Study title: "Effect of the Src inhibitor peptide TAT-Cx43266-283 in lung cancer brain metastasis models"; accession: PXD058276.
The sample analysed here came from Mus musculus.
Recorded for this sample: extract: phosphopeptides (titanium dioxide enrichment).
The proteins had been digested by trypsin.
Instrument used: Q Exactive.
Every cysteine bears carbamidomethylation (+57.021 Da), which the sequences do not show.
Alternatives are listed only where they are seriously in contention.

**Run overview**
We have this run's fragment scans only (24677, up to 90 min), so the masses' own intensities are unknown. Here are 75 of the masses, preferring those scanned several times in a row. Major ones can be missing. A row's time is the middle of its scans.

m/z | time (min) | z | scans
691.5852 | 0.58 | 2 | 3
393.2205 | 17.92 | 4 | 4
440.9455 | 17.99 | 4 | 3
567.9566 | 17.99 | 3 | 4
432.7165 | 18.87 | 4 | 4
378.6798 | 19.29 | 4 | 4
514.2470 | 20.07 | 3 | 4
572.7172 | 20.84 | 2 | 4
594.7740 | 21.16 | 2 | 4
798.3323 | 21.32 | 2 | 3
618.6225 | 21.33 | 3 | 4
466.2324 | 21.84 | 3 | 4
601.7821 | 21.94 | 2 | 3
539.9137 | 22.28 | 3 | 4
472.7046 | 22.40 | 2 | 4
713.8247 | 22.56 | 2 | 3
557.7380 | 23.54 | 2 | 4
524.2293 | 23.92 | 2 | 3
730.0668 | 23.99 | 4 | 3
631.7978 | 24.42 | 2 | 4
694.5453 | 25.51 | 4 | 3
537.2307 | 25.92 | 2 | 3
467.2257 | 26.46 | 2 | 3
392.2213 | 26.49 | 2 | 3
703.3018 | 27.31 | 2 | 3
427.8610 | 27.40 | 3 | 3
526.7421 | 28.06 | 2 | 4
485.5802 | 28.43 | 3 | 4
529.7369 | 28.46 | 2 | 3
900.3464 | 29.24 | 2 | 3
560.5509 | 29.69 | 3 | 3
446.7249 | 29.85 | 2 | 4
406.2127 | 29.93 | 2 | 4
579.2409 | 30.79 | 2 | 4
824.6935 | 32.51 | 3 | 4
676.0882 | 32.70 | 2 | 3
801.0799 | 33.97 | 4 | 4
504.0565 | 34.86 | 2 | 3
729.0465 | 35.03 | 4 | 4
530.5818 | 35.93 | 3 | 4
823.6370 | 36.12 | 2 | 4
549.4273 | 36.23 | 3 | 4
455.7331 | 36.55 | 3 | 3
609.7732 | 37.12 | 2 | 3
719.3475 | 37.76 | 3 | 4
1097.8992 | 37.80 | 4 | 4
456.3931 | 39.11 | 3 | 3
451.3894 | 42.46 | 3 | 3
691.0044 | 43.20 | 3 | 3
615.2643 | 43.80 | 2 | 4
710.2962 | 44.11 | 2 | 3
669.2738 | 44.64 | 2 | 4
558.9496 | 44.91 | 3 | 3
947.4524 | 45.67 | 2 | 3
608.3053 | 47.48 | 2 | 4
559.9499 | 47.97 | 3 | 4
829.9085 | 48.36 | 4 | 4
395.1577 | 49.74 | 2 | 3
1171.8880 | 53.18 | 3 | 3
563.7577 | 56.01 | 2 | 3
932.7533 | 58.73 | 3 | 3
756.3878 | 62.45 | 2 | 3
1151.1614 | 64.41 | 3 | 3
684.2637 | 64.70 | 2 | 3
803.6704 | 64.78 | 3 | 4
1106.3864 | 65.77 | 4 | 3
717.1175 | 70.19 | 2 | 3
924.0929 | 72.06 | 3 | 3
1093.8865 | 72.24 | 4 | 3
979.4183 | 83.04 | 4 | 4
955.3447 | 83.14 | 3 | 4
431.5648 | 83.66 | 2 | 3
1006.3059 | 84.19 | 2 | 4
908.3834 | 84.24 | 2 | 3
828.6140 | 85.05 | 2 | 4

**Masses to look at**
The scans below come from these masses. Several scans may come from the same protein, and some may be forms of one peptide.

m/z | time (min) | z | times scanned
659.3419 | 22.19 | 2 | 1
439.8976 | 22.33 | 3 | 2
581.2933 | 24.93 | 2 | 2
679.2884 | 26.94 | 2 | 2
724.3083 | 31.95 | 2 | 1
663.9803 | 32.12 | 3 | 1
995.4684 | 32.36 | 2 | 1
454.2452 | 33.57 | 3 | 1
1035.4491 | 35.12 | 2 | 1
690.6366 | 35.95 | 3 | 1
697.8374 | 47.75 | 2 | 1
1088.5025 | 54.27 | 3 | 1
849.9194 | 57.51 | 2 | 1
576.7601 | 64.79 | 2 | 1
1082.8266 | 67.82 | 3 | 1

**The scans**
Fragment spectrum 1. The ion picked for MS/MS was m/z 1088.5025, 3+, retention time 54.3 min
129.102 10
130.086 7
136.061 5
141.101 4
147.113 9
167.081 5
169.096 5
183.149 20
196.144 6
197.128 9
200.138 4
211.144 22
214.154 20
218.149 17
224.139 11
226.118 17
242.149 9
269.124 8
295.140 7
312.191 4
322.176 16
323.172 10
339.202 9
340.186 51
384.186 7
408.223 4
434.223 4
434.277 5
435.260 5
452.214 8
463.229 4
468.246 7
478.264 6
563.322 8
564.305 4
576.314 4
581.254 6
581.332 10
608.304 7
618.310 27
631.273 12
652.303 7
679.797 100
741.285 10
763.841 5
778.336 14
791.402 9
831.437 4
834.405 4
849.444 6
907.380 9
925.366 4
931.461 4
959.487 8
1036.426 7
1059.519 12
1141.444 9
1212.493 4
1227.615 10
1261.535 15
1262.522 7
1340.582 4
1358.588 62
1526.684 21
Annotated peaks:
  147.11 y1 +K
  218.15 y2 +A
  434.22 y4 +SE
  618.31 y6 +PS
  778.34 y7 +C
  907.38 y8 +E
  1036.43 y9 +E
  1261.54 y11 +PQ
  631.27 y11^2+
  1358.59 y12 +P
  679.80 y12^2+
  1526.68 y14 +PA
  763.84 y14^2+
  242.15 b2 +QL
  339.20 b3 +P
  581.33 b5 +LE
  849.44 b8 +PGN
  129.10 y1-18
  130.09 y1-17
  200.14 y2-18
  1340.58 y12-18
  224.14 b2-18
  322.18 b3-17
  434.28 b4-18
  435.26 b4-17
  563.32 b5-18
  564.31 b5-17
  831.44 b8-18
  214.15 a2
  141.10 internal PA-28
  169.10 internal PA
  183.15 internal LP-28
  211.14 internal LP
  226.12 internal PQ
  269.12 internal PGN
  323.17 internal PQP
  340.19 internal PLE
  384.19 internal PTGQ
  452.21 internal PPQE
  581.25 internal PPQEE
  608.30 internal PLEPGN
  741.29 internal PPQEEC
Sequences that fit:
#1 QLPLEPGNPTGQIS[+79.9663]PQPAPPQEECPSSEAK (good, 85%)

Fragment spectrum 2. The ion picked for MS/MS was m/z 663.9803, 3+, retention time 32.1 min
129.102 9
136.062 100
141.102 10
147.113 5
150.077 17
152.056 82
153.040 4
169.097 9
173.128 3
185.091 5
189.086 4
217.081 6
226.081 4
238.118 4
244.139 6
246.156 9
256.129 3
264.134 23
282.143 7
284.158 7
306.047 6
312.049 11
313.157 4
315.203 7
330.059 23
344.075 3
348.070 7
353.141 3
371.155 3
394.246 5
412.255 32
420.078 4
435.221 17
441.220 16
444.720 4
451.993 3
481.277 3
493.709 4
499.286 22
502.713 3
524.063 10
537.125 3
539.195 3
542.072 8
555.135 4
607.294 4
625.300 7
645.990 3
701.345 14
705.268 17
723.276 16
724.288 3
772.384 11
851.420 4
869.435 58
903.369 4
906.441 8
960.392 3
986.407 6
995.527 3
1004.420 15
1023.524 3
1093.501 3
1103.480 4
Annotated peaks:
  147.11 y1 +K
  315.20 y3 +PA
  412.26 y4 +P
  499.29 y5 +S
  701.35 y7 +SD
  772.38 y8 +A
  869.44 y9 +P
  435.22 y9^2+
  244.14 b2 +RS
  539.20 b4 +S[+79.9663]Q
  723.28 b6 +PS
  129.10 y1-18
  394.25 y4-18
  481.28 y5-18
  851.42 y9-18
  313.16 b3-98
  441.22 b4-98
  625.30 b6-98
  705.27 b6-18
  353.14 b6-18^2+
  903.37 b8-18
  1004.42 b9-18
  502.71 b9-18^2+
  1023.52 b10-98
  1103.48 b10-18
  238.12 internal PAS-18
  256.13 internal PAS
  264.13 internal PSP-18
  282.14 internal PSP
  371.16 internal PASD
Sequences that fit:
#1 RSS[+79.9663]QPSPTTVPASDSPPAK (good, 85%)
#2 RS[+79.9663]SQPSPTTVPASDSPPAK (speculative, 15%)

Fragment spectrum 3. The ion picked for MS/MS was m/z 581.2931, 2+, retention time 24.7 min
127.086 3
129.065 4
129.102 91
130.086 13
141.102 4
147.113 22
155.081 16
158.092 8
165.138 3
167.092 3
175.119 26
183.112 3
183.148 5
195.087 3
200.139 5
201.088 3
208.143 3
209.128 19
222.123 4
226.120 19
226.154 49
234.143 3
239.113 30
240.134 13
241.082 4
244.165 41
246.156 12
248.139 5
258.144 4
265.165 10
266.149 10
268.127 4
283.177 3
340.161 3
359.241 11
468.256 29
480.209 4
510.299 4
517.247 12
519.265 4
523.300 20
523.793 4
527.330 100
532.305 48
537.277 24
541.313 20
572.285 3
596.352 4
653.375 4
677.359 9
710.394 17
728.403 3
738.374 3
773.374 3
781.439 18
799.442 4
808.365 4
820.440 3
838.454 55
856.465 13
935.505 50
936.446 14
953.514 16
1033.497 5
Annotated peaks:
  175.12 y1 +R
  246.16 y2 +A
  359.24 y3 +L
  527.33 y5 +PA
  808.37 y8 +GGS[+79.9663]
  1033.50 y11 +PGA
  517.25 y11^2+
  226.15 b2 +KP
  283.18 b3 +G
  468.26 b6 +AGG
  158.09 y1-17
  510.30 y5-17
  596.35 y6-98
  653.38 y7-98
  710.39 y8-98
  781.44 y9-98
  838.45 y10-98
  935.51 y11-98
  208.14 b2-18
  209.13 b2-17
  265.17 b3-18
  266.15 b3-17
  226.12 b6-17^2+
  537.28 b7-98
  532.31 precursor-98^2+
  572.29 precursor-18^2+
  127.09 internal PG-28
  129.07 internal GA
  155.08 internal PG
  340.16 internal PGAGG
Sequences that fit:
#1 KPGAGGS[+79.9663]PALAR (firm, 99%)

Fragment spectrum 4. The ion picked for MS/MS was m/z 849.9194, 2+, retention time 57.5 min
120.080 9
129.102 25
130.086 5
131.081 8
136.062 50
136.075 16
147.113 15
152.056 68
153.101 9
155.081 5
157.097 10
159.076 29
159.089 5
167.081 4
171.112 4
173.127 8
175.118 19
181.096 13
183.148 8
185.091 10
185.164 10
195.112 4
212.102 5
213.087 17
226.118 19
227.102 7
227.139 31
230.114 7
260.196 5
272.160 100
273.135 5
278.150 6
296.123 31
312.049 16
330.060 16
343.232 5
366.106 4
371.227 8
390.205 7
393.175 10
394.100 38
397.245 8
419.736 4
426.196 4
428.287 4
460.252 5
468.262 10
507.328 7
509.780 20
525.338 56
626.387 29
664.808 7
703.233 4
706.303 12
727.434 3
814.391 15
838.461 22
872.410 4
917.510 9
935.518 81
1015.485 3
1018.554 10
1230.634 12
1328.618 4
Annotated peaks:
  147.11 y1 +K
  260.20 y2 +L
  428.29 y4 +PA
  525.34 y5 +P
  626.39 y6 +T
  838.46 y8 +PD
  419.74 y8^2+
  935.52 y9 +P
  468.26 y9^2+
  1328.62 y12 +PDT[+79.9663]
  664.81 y12^2+
  159.08 b2 +SA
  272.16 b3 +L
  371.23 b4 +V
  129.10 y1-18
  130.09 y1-17
  917.51 y9-18
  1018.55 y10-98
  509.78 y10-98^2+
  1230.63 y12-98
  131.08 a2
  343.23 a4
  185.09 internal PD-28
  195.11 internal PP
  213.09 internal PD
  394.10 internal PDT[+79.9663]
  703.23 internal PDT[+79.9663]PPD
Sequences that fit:
#1 SALVPDT[+79.9663]PPDTPPALK (firm, 99%)

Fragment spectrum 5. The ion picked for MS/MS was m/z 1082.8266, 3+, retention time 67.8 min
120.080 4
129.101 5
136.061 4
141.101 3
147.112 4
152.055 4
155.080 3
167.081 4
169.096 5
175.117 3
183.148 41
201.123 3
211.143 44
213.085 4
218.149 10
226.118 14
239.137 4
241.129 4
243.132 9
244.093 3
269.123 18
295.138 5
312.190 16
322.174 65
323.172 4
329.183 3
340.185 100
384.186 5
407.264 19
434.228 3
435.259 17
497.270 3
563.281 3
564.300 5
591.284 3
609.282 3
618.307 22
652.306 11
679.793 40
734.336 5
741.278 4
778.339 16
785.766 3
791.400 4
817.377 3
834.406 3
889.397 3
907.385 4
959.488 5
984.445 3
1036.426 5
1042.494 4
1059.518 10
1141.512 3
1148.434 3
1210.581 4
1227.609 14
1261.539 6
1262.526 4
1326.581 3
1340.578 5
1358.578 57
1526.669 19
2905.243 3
Against scan 1, this peptide measures about 17.03 Da lighter. The peaks in common include that scan's y6, y7, y8, y9, y11, y12, y12^2+ and y14. Moved by the same mass: scan 1's b3 to 322.17, b5 to 564.30.
Annotated peaks:
  147.11 y1 +K
  218.15 y2 +A
  434.23 y4 +SE
  618.31 y6 +PS
  778.34 y7 +C
  907.39 y8 +E
  1036.43 y9 +E
  1261.54 y11 +PQ
  1358.58 y12 +P
  679.79 y12^2+
  1526.67 y14 +PA
  322.17 b3 +[-17.0265]-QLP
  435.26 b4 +L
  564.30 b5 +E
  129.10 y1-18
  201.12 y2-17
  329.18 y3-18
  1340.58 y12-18
  407.26 a4
  269.12 internal PGN
  323.17 internal PQP
  340.19 internal PLE
  384.19 internal PTGQ
  497.27 internal PTGQI
Sequences that fit:
#1 [-17.0265]-QLPLEPGNPTGQIS[+79.9663]PQPAPPQEECPSSEAK (good, 85%)

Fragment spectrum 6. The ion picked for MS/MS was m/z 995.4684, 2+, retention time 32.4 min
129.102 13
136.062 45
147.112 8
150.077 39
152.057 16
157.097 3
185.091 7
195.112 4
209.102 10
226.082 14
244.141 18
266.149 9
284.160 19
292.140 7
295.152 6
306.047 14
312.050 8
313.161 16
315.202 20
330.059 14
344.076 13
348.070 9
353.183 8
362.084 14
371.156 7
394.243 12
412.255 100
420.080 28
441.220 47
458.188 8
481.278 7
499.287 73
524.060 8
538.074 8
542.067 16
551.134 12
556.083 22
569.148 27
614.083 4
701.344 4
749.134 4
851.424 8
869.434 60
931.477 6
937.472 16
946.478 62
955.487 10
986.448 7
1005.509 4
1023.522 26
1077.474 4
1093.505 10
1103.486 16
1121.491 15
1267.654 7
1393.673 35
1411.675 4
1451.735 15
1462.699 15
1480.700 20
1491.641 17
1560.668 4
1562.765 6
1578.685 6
Same neutral mass as scan 2, at another charge and at about the same time. Shared peaks include that scan's b2, y1, y3, y4, y5, y7 and y9.
Annotated peaks:
  147.11 y1 +K
  315.20 y3 +PA
  412.26 y4 +P
  499.29 y5 +S
  701.34 y7 +SD
  869.43 y9 +PA
  1267.65 y13
  1451.74 y15 +PS
  244.14 b2 +RS
  1121.49 b10
  1491.64 b14
  1578.69 b15 +S
  129.10 y1-18
  394.24 y4-18
  481.28 y5-18
  851.42 y9-18
  1562.77 y16-17
  313.16 b3-98
  441.22 b4-98
  1023.52 b10-98
  1103.49 b10-18
  1393.67 b14-98
  1480.70 b15-98
  1560.67 b15-18
  1093.51 a10
  946.48 precursor-98^2+
  157.10 internal PS-28
  185.09 internal PS
  195.11 internal PP
  266.15 internal PPA
  353.18 internal SPPA
  371.16 internal PASD
  458.19 internal PASDS
Sequences that fit:
#1 RSS[+79.9663]QPSPTTVPASDSPPAK (good, 90%)
#2 RS[+79.9663]SQPSPTTVPASDSPPAK (speculative, 5%)

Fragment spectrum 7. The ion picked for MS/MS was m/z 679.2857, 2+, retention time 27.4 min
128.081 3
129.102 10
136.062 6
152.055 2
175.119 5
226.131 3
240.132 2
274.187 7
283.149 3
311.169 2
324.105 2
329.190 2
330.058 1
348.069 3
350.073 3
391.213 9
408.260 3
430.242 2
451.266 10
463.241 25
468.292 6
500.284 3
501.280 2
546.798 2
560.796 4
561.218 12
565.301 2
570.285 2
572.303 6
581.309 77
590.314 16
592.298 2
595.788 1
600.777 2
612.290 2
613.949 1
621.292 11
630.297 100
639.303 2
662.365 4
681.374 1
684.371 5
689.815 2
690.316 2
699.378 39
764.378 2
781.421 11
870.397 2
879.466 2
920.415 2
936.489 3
Annotated peaks:
  175.12 y1 +R
  329.19 y3 +GP
  430.24 y4 +T
  501.28 y5 +A
  699.38 y7 +PT
  595.79 y11^2+
  324.11 b2 +S[+79.9663]R
  681.37 y7-18
  879.47 y9-98
  936.49 y10-98
  546.80 y11-98^2+
  226.13 b2-98
  283.15 b3-98
  561.22 b5-98
  630.30 precursor-98^2+
Sequences that fit:
#1 S[+79.9663]RGPT[+79.9663]PTATGPR (firm, 99%)

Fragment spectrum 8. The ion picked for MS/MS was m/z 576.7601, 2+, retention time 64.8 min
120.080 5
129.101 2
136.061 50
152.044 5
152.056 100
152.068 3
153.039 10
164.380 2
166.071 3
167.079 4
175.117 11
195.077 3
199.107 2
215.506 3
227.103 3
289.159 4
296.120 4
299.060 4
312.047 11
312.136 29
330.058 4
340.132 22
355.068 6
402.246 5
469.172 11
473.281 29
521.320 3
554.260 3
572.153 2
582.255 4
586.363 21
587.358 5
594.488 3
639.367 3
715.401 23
Annotated peaks:
  175.12 y1 +R
  289.16 y2 +N
  402.25 y3 +L
  473.28 y4 +A
  586.36 y5 +I
  715.40 y6 +E
  340.13 b3-98
  469.17 b4-98
  582.26 b5-98
Sequences that fit:
#1 [+42.0106]-MS[+79.9663]PEIALNR (firm, 99%)

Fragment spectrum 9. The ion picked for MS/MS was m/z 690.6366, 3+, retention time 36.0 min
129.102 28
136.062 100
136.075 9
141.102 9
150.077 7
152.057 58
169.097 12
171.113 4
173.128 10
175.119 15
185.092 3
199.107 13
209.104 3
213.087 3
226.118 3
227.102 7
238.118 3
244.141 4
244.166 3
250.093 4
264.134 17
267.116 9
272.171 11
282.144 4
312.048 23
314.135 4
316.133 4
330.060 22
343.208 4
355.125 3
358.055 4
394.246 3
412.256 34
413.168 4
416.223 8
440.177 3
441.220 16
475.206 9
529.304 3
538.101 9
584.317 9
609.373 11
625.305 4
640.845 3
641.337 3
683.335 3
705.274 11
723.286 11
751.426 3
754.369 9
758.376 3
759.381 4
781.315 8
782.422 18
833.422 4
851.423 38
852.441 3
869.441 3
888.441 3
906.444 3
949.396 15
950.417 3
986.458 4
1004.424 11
Relative to scan 6, the neutral mass is about 79.97 Da heavier. The peaks in common include that scan's b2 and y4. Shifted by that mass: scan 6's y7 to 781.32, y9 to 949.40.
Annotated peaks:
  412.26 y4
  781.32 y7 +SDS[+79.9663]
  949.40 y9 +PA
  475.21 y9^2+
  244.14 b2 +RS
  723.29 b6
  129.10 y1-18
  394.25 y4-18
  683.34 y7-98
  754.37 y8-98
  851.42 y9-98
  441.22 b4-98
  625.31 b6-98
  705.27 b6-18
  1004.42 b9-18
  264.13 internal PSP-18
  282.14 internal PSP
Sequences that fit:
#1 RSS[+79.9663]QPSPTTVPASDS[+79.9663]PPAK (fair, 70%)
#2 RS[+79.9663]SQPSPTTVPASDS[+79.9663]PPAK (speculative, 5%)
#3 RSSQPS[+79.9663]PTTVPASDS[+79.9663]PPAK (speculative, 5%)
#4 RSS[+79.9663]QPSPTTVPAS[+79.9663]DSPPAK (speculative, 5%)

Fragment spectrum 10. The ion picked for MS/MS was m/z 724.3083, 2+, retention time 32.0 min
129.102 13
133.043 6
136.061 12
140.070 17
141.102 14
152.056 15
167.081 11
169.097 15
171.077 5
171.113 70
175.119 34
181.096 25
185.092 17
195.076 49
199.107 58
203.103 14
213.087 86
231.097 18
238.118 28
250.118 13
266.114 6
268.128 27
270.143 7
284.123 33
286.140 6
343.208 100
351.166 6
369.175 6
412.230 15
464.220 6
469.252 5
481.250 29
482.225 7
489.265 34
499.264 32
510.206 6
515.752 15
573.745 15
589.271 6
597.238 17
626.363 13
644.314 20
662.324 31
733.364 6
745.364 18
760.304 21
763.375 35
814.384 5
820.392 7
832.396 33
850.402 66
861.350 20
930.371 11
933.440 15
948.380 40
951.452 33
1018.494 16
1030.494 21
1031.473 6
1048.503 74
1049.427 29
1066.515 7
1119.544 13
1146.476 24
Annotated peaks:
  175.12 y1 +R
  343.21 y3 +PA
  510.21 y4 +S[+79.9663]
  597.24 y5 +S
  760.30 y6 +Y
  861.35 y7 +T
  948.38 y8 +S
  1049.43 y9 +T
  1146.48 y10 +P
  573.75 y10^2+
  231.10 b2 +ET
  412.23 y4-98
  499.26 y5-98
  662.32 y6-98
  763.38 y7-98
  850.40 y8-98
  930.37 y8-18
  951.45 y9-98
  1048.50 y10-98
  1119.54 y11-98
  213.09 b2-18
  284.12 b3-18
  482.23 b5-18
  203.10 a2
  141.10 internal AP-28
  169.10 internal AP
  171.11 internal PT-28
  181.10 internal PT-18
  199.11 internal PT
  268.13 internal PTS-18
  270.14 internal TAP
  286.14 internal PTS
Sequences that fit:
#1 ETAPTSTYSS[+79.9663]PAR (firm, 99%)

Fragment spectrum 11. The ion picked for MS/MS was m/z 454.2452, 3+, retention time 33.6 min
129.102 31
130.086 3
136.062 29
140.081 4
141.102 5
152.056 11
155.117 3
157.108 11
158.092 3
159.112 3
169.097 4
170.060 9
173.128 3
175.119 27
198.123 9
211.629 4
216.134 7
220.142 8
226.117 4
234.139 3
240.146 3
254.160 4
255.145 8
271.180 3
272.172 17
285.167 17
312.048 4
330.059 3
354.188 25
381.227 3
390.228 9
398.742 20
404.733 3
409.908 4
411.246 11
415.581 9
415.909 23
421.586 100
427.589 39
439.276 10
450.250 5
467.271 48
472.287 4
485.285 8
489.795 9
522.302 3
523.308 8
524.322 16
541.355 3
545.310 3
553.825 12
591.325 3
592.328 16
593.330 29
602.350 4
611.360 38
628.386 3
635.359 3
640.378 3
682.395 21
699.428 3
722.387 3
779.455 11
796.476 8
Annotated peaks:
  175.12 y1 +R
  272.17 y2 +P
  541.36 y4 +IR
  271.18 y4^2+
  628.39 y5 +S
  699.43 y6 +A
  796.48 y7 +P
  398.74 y7^2+
  285.17 b2 +RQ
  157.11 y1-18
  158.09 y1-17
  254.16 y2-18
  255.15 y2-17
  411.25 y3-17
  524.32 y4-17
  611.36 y5-17
  682.40 y6-17
  779.46 y7-17
  390.23 y7-17^2+
  489.80 y9-98^2+
  553.83 y10-98^2+
  354.19 b3-98
  467.27 b4-98
  234.14 b4-98^2+
  635.36 b6-98
  722.39 b7-98
  421.59 precursor-98^3+
  141.10 internal PA-28
  169.10 internal PA
Sequences that fit:
#1 RQS[+79.9663]LPASIRPR (firm, 99%)

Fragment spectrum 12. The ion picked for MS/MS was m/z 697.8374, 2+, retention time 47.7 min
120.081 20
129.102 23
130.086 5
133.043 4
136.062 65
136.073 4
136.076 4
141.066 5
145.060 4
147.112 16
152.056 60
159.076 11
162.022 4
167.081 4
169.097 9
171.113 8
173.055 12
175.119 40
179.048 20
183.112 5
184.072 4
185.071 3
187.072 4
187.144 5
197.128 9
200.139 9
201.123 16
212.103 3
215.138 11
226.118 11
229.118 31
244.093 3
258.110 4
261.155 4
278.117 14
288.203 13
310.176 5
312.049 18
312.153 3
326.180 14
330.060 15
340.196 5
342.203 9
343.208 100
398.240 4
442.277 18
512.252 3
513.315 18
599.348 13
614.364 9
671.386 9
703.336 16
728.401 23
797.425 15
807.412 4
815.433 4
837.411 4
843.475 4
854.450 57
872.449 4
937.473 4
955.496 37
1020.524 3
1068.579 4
Annotated peaks:
  175.12 y1 +R
  343.21 y3 +PA
  442.28 y4 +V
  513.32 y5 +A
  614.36 y6 +T
  671.39 y7 +G
  728.40 y8 +G
  229.12 b2 +LD
  342.20 b3 +L
  326.18 y3-17
  797.43 y9-98
  854.45 y10-98
  955.50 y11-98
  1068.58 y12-98
  201.12 a2
  141.07 internal TG-18
  159.08 internal TG
  169.10 internal PA
  171.11 internal AV
  187.14 internal LT-28
  197.13 internal VP
  215.14 internal LT
Sequences that fit:
#1 LDLTGS[+79.9663]GGTAVPAR (fair, 80%)
#2 LDLT[+79.9663]GSGGTAVPAR (speculative, 20%)

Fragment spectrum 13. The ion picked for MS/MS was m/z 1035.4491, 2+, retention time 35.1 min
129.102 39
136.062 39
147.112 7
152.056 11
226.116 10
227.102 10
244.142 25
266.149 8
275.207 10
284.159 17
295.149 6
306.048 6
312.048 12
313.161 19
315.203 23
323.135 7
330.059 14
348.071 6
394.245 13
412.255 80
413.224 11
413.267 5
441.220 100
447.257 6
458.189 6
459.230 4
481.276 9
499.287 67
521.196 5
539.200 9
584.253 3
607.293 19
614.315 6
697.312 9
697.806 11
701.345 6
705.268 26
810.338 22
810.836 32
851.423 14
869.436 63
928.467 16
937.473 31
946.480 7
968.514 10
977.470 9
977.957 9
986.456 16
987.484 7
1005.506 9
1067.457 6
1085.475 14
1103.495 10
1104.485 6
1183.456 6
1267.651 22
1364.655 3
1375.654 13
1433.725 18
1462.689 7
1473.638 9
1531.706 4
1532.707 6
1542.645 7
Against scan 6, this peptide measures about 79.96 Da heavier. Recurring here: scan 6's b2, y1, y3, y4, y5, y7, y9 and y13. Moved by the same mass: scan 6's y15 to 1531.71.
Annotated peaks:
  147.11 y1 +K
  315.20 y3 +PA
  412.26 y4 +P
  499.29 y5 +S
  614.32 y6 +D
  701.35 y7 +S
  869.44 y9 +PA
  968.51 y10 +V
  1267.65 y13 +PTT
  1531.71 y15 +PS[+79.9663]
  244.14 b2 +RS
  539.20 b4 +S[+79.9663]Q
  129.10 y1-18
  394.25 y4-18
  481.28 y5-18
  851.42 y9-18
  1433.73 y15-98
  313.16 b3-98
  441.22 b4-98
  705.27 b6-98
  1103.50 b10-98
  1183.46 b10-18
  1473.64 b14-98
  986.46 precursor-98^2+
  226.12 internal QP
  266.15 internal PPA
  458.19 internal PASDS
  1532.71 y15 isotope
Sequences that fit:
#1 RSS[+79.9663]QPS[+79.9663]PTTVPASDSPPAK (fair, 70%)
#2 RS[+79.9663]SQPS[+79.9663]PTTVPASDSPPAK (speculative, 25%)

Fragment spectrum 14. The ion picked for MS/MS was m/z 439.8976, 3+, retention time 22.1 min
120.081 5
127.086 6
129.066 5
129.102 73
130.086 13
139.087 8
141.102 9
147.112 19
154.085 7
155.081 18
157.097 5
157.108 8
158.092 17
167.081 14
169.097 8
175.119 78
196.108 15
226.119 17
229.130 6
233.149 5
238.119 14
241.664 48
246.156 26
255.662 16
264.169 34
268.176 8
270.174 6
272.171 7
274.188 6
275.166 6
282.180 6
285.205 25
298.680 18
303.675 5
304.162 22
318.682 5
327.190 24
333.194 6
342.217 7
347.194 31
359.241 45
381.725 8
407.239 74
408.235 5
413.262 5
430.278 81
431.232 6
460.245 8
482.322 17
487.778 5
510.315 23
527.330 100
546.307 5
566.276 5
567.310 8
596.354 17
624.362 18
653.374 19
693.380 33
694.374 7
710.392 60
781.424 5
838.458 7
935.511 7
Against scan 3, the neutral mass is about 156.10 Da heavier. Recurring here: scan 3's y1, y2, y3 and y5. Moved by the same mass: scan 3's b6 to 624.36 (b7 here).
Annotated peaks:
  175.12 y1 +R
  246.16 y2 +A
  359.24 y3 +L
  430.28 y4 +A
  527.33 y5 +P
  264.17 y5^2+
  285.21 b2 +RK
  510.32 b5 +PGA
  255.66 b5^2+
  624.36 b7 +GG
  157.11 y1-18
  158.09 y1-17
  229.13 y2-17
  342.22 y3-17
  596.35 y6-98
  298.68 y6-98^2+
  653.37 y7-98
  327.19 y7-98^2+
  710.39 y8-98
  838.46 y10-98
  935.51 y11-98
  268.18 b2-17
  275.17 b6-18^2+
  303.68 b7-18^2+
  693.38 b8-98
  347.19 b8-98^2+
  487.78 b11-98^2+
  482.32 a5
  407.24 precursor-98^3+
  127.09 internal PG-28
  129.07 internal GA
  141.10 internal PA-28
  155.08 internal PG
  169.10 internal PA
  226.12 internal PGA
  282.18 internal PAL
Sequences that fit:
#1 RKPGAGGS[+79.9663]PALAR (firm, 98%)

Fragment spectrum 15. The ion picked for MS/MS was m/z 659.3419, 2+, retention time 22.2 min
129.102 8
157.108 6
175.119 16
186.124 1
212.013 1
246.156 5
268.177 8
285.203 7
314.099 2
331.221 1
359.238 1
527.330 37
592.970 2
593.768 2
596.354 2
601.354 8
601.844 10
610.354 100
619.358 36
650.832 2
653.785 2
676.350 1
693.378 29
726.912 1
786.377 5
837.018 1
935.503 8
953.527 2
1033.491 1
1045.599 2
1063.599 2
Same neutral mass as scan 14, in a different charge state and at about the same time. Shared peaks include scan 14's b2, y1, y2, y3 and y5.
Annotated peaks:
  175.12 y1 +R
  246.16 y2 +A
  359.24 y3 +L
  527.33 y5 +PA
  1033.49 y11
  285.20 b2 +RK
  157.11 y1-18
  596.35 y6-98
  935.50 y11-98
  1063.60 y12-98
  268.18 b2-17
  693.38 b8-98
  610.35 precursor-98^2+
  650.83 precursor-17^2+
Sequences that fit:
#1 RKPGAGGS[+79.9663]PALAR (firm, 99%)

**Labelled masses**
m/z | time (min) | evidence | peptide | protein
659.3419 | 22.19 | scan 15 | RKPGAGGS[+79.9663]PALAR | Map7d1
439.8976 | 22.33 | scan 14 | RKPGAGGS[+79.9663]PALAR | Map7d1
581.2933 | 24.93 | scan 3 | KPGAGGS[+79.9663]PALAR | Map7d1
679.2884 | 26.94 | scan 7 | S[+79.9663]RGPT[+79.9663]PTATGPR | Map7d1
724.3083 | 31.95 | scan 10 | ETAPTSTYSS[+79.9663]PAR | Hspa12a
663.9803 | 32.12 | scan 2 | RSS[+79.9663]QPSPTTVPASDSPPAK (site uncertain) | Map7d1
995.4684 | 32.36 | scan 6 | RSS[+79.9663]QPSPTTVPASDSPPAK (site uncertain) | Map7d1
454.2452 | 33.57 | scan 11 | RQS[+79.9663]LPASIRPR | Map7d1
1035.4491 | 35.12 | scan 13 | RSS[+79.9663]QPS[+79.9663]PTTVPASDSPPAK (site uncertain) | Map7d1
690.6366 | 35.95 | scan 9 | RSS[+79.9663]QPSPTTVPASDS[+79.9663]PPAK (site uncertain) | Map7d1
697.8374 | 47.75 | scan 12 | LDLTGS[+79.9663]GGTAVPAR (site uncertain) | Hspa12a
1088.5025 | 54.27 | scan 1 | QLPLEPGNPTGQIS[+79.9663]PQPAPPQEECPSSEAK | Map7d1
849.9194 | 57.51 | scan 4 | SALVPDT[+79.9663]PPDTPPALK | Map7d1
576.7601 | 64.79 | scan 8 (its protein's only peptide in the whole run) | [+42.0106]-MS[+79.9663]PEIALNR | Babam2 (rests on one peptide)
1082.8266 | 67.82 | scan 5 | [-17.0265]-QLPLEPGNPTGQIS[+79.9663]PQPAPPQEECPSSEAK | Map7d1

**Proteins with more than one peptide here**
- Scans 1, 2, 3, 4, 5, 6, 7, 9, 11, 13, 14 and 15: 7 peptides of MAP7 domain-containing protein 1 (Map7d1, A2AJI0). These scans cover residues 43-58, 65-106, 113-131, 394-406 and 442-452 of its 846 residues.
- Scans 10 and 12: 2 peptides of Heat shock 70 kDa protein 12A (Hspa12a, Q8K0U4). These scans cover residues 15-27 and 626-639 of its 675 residues.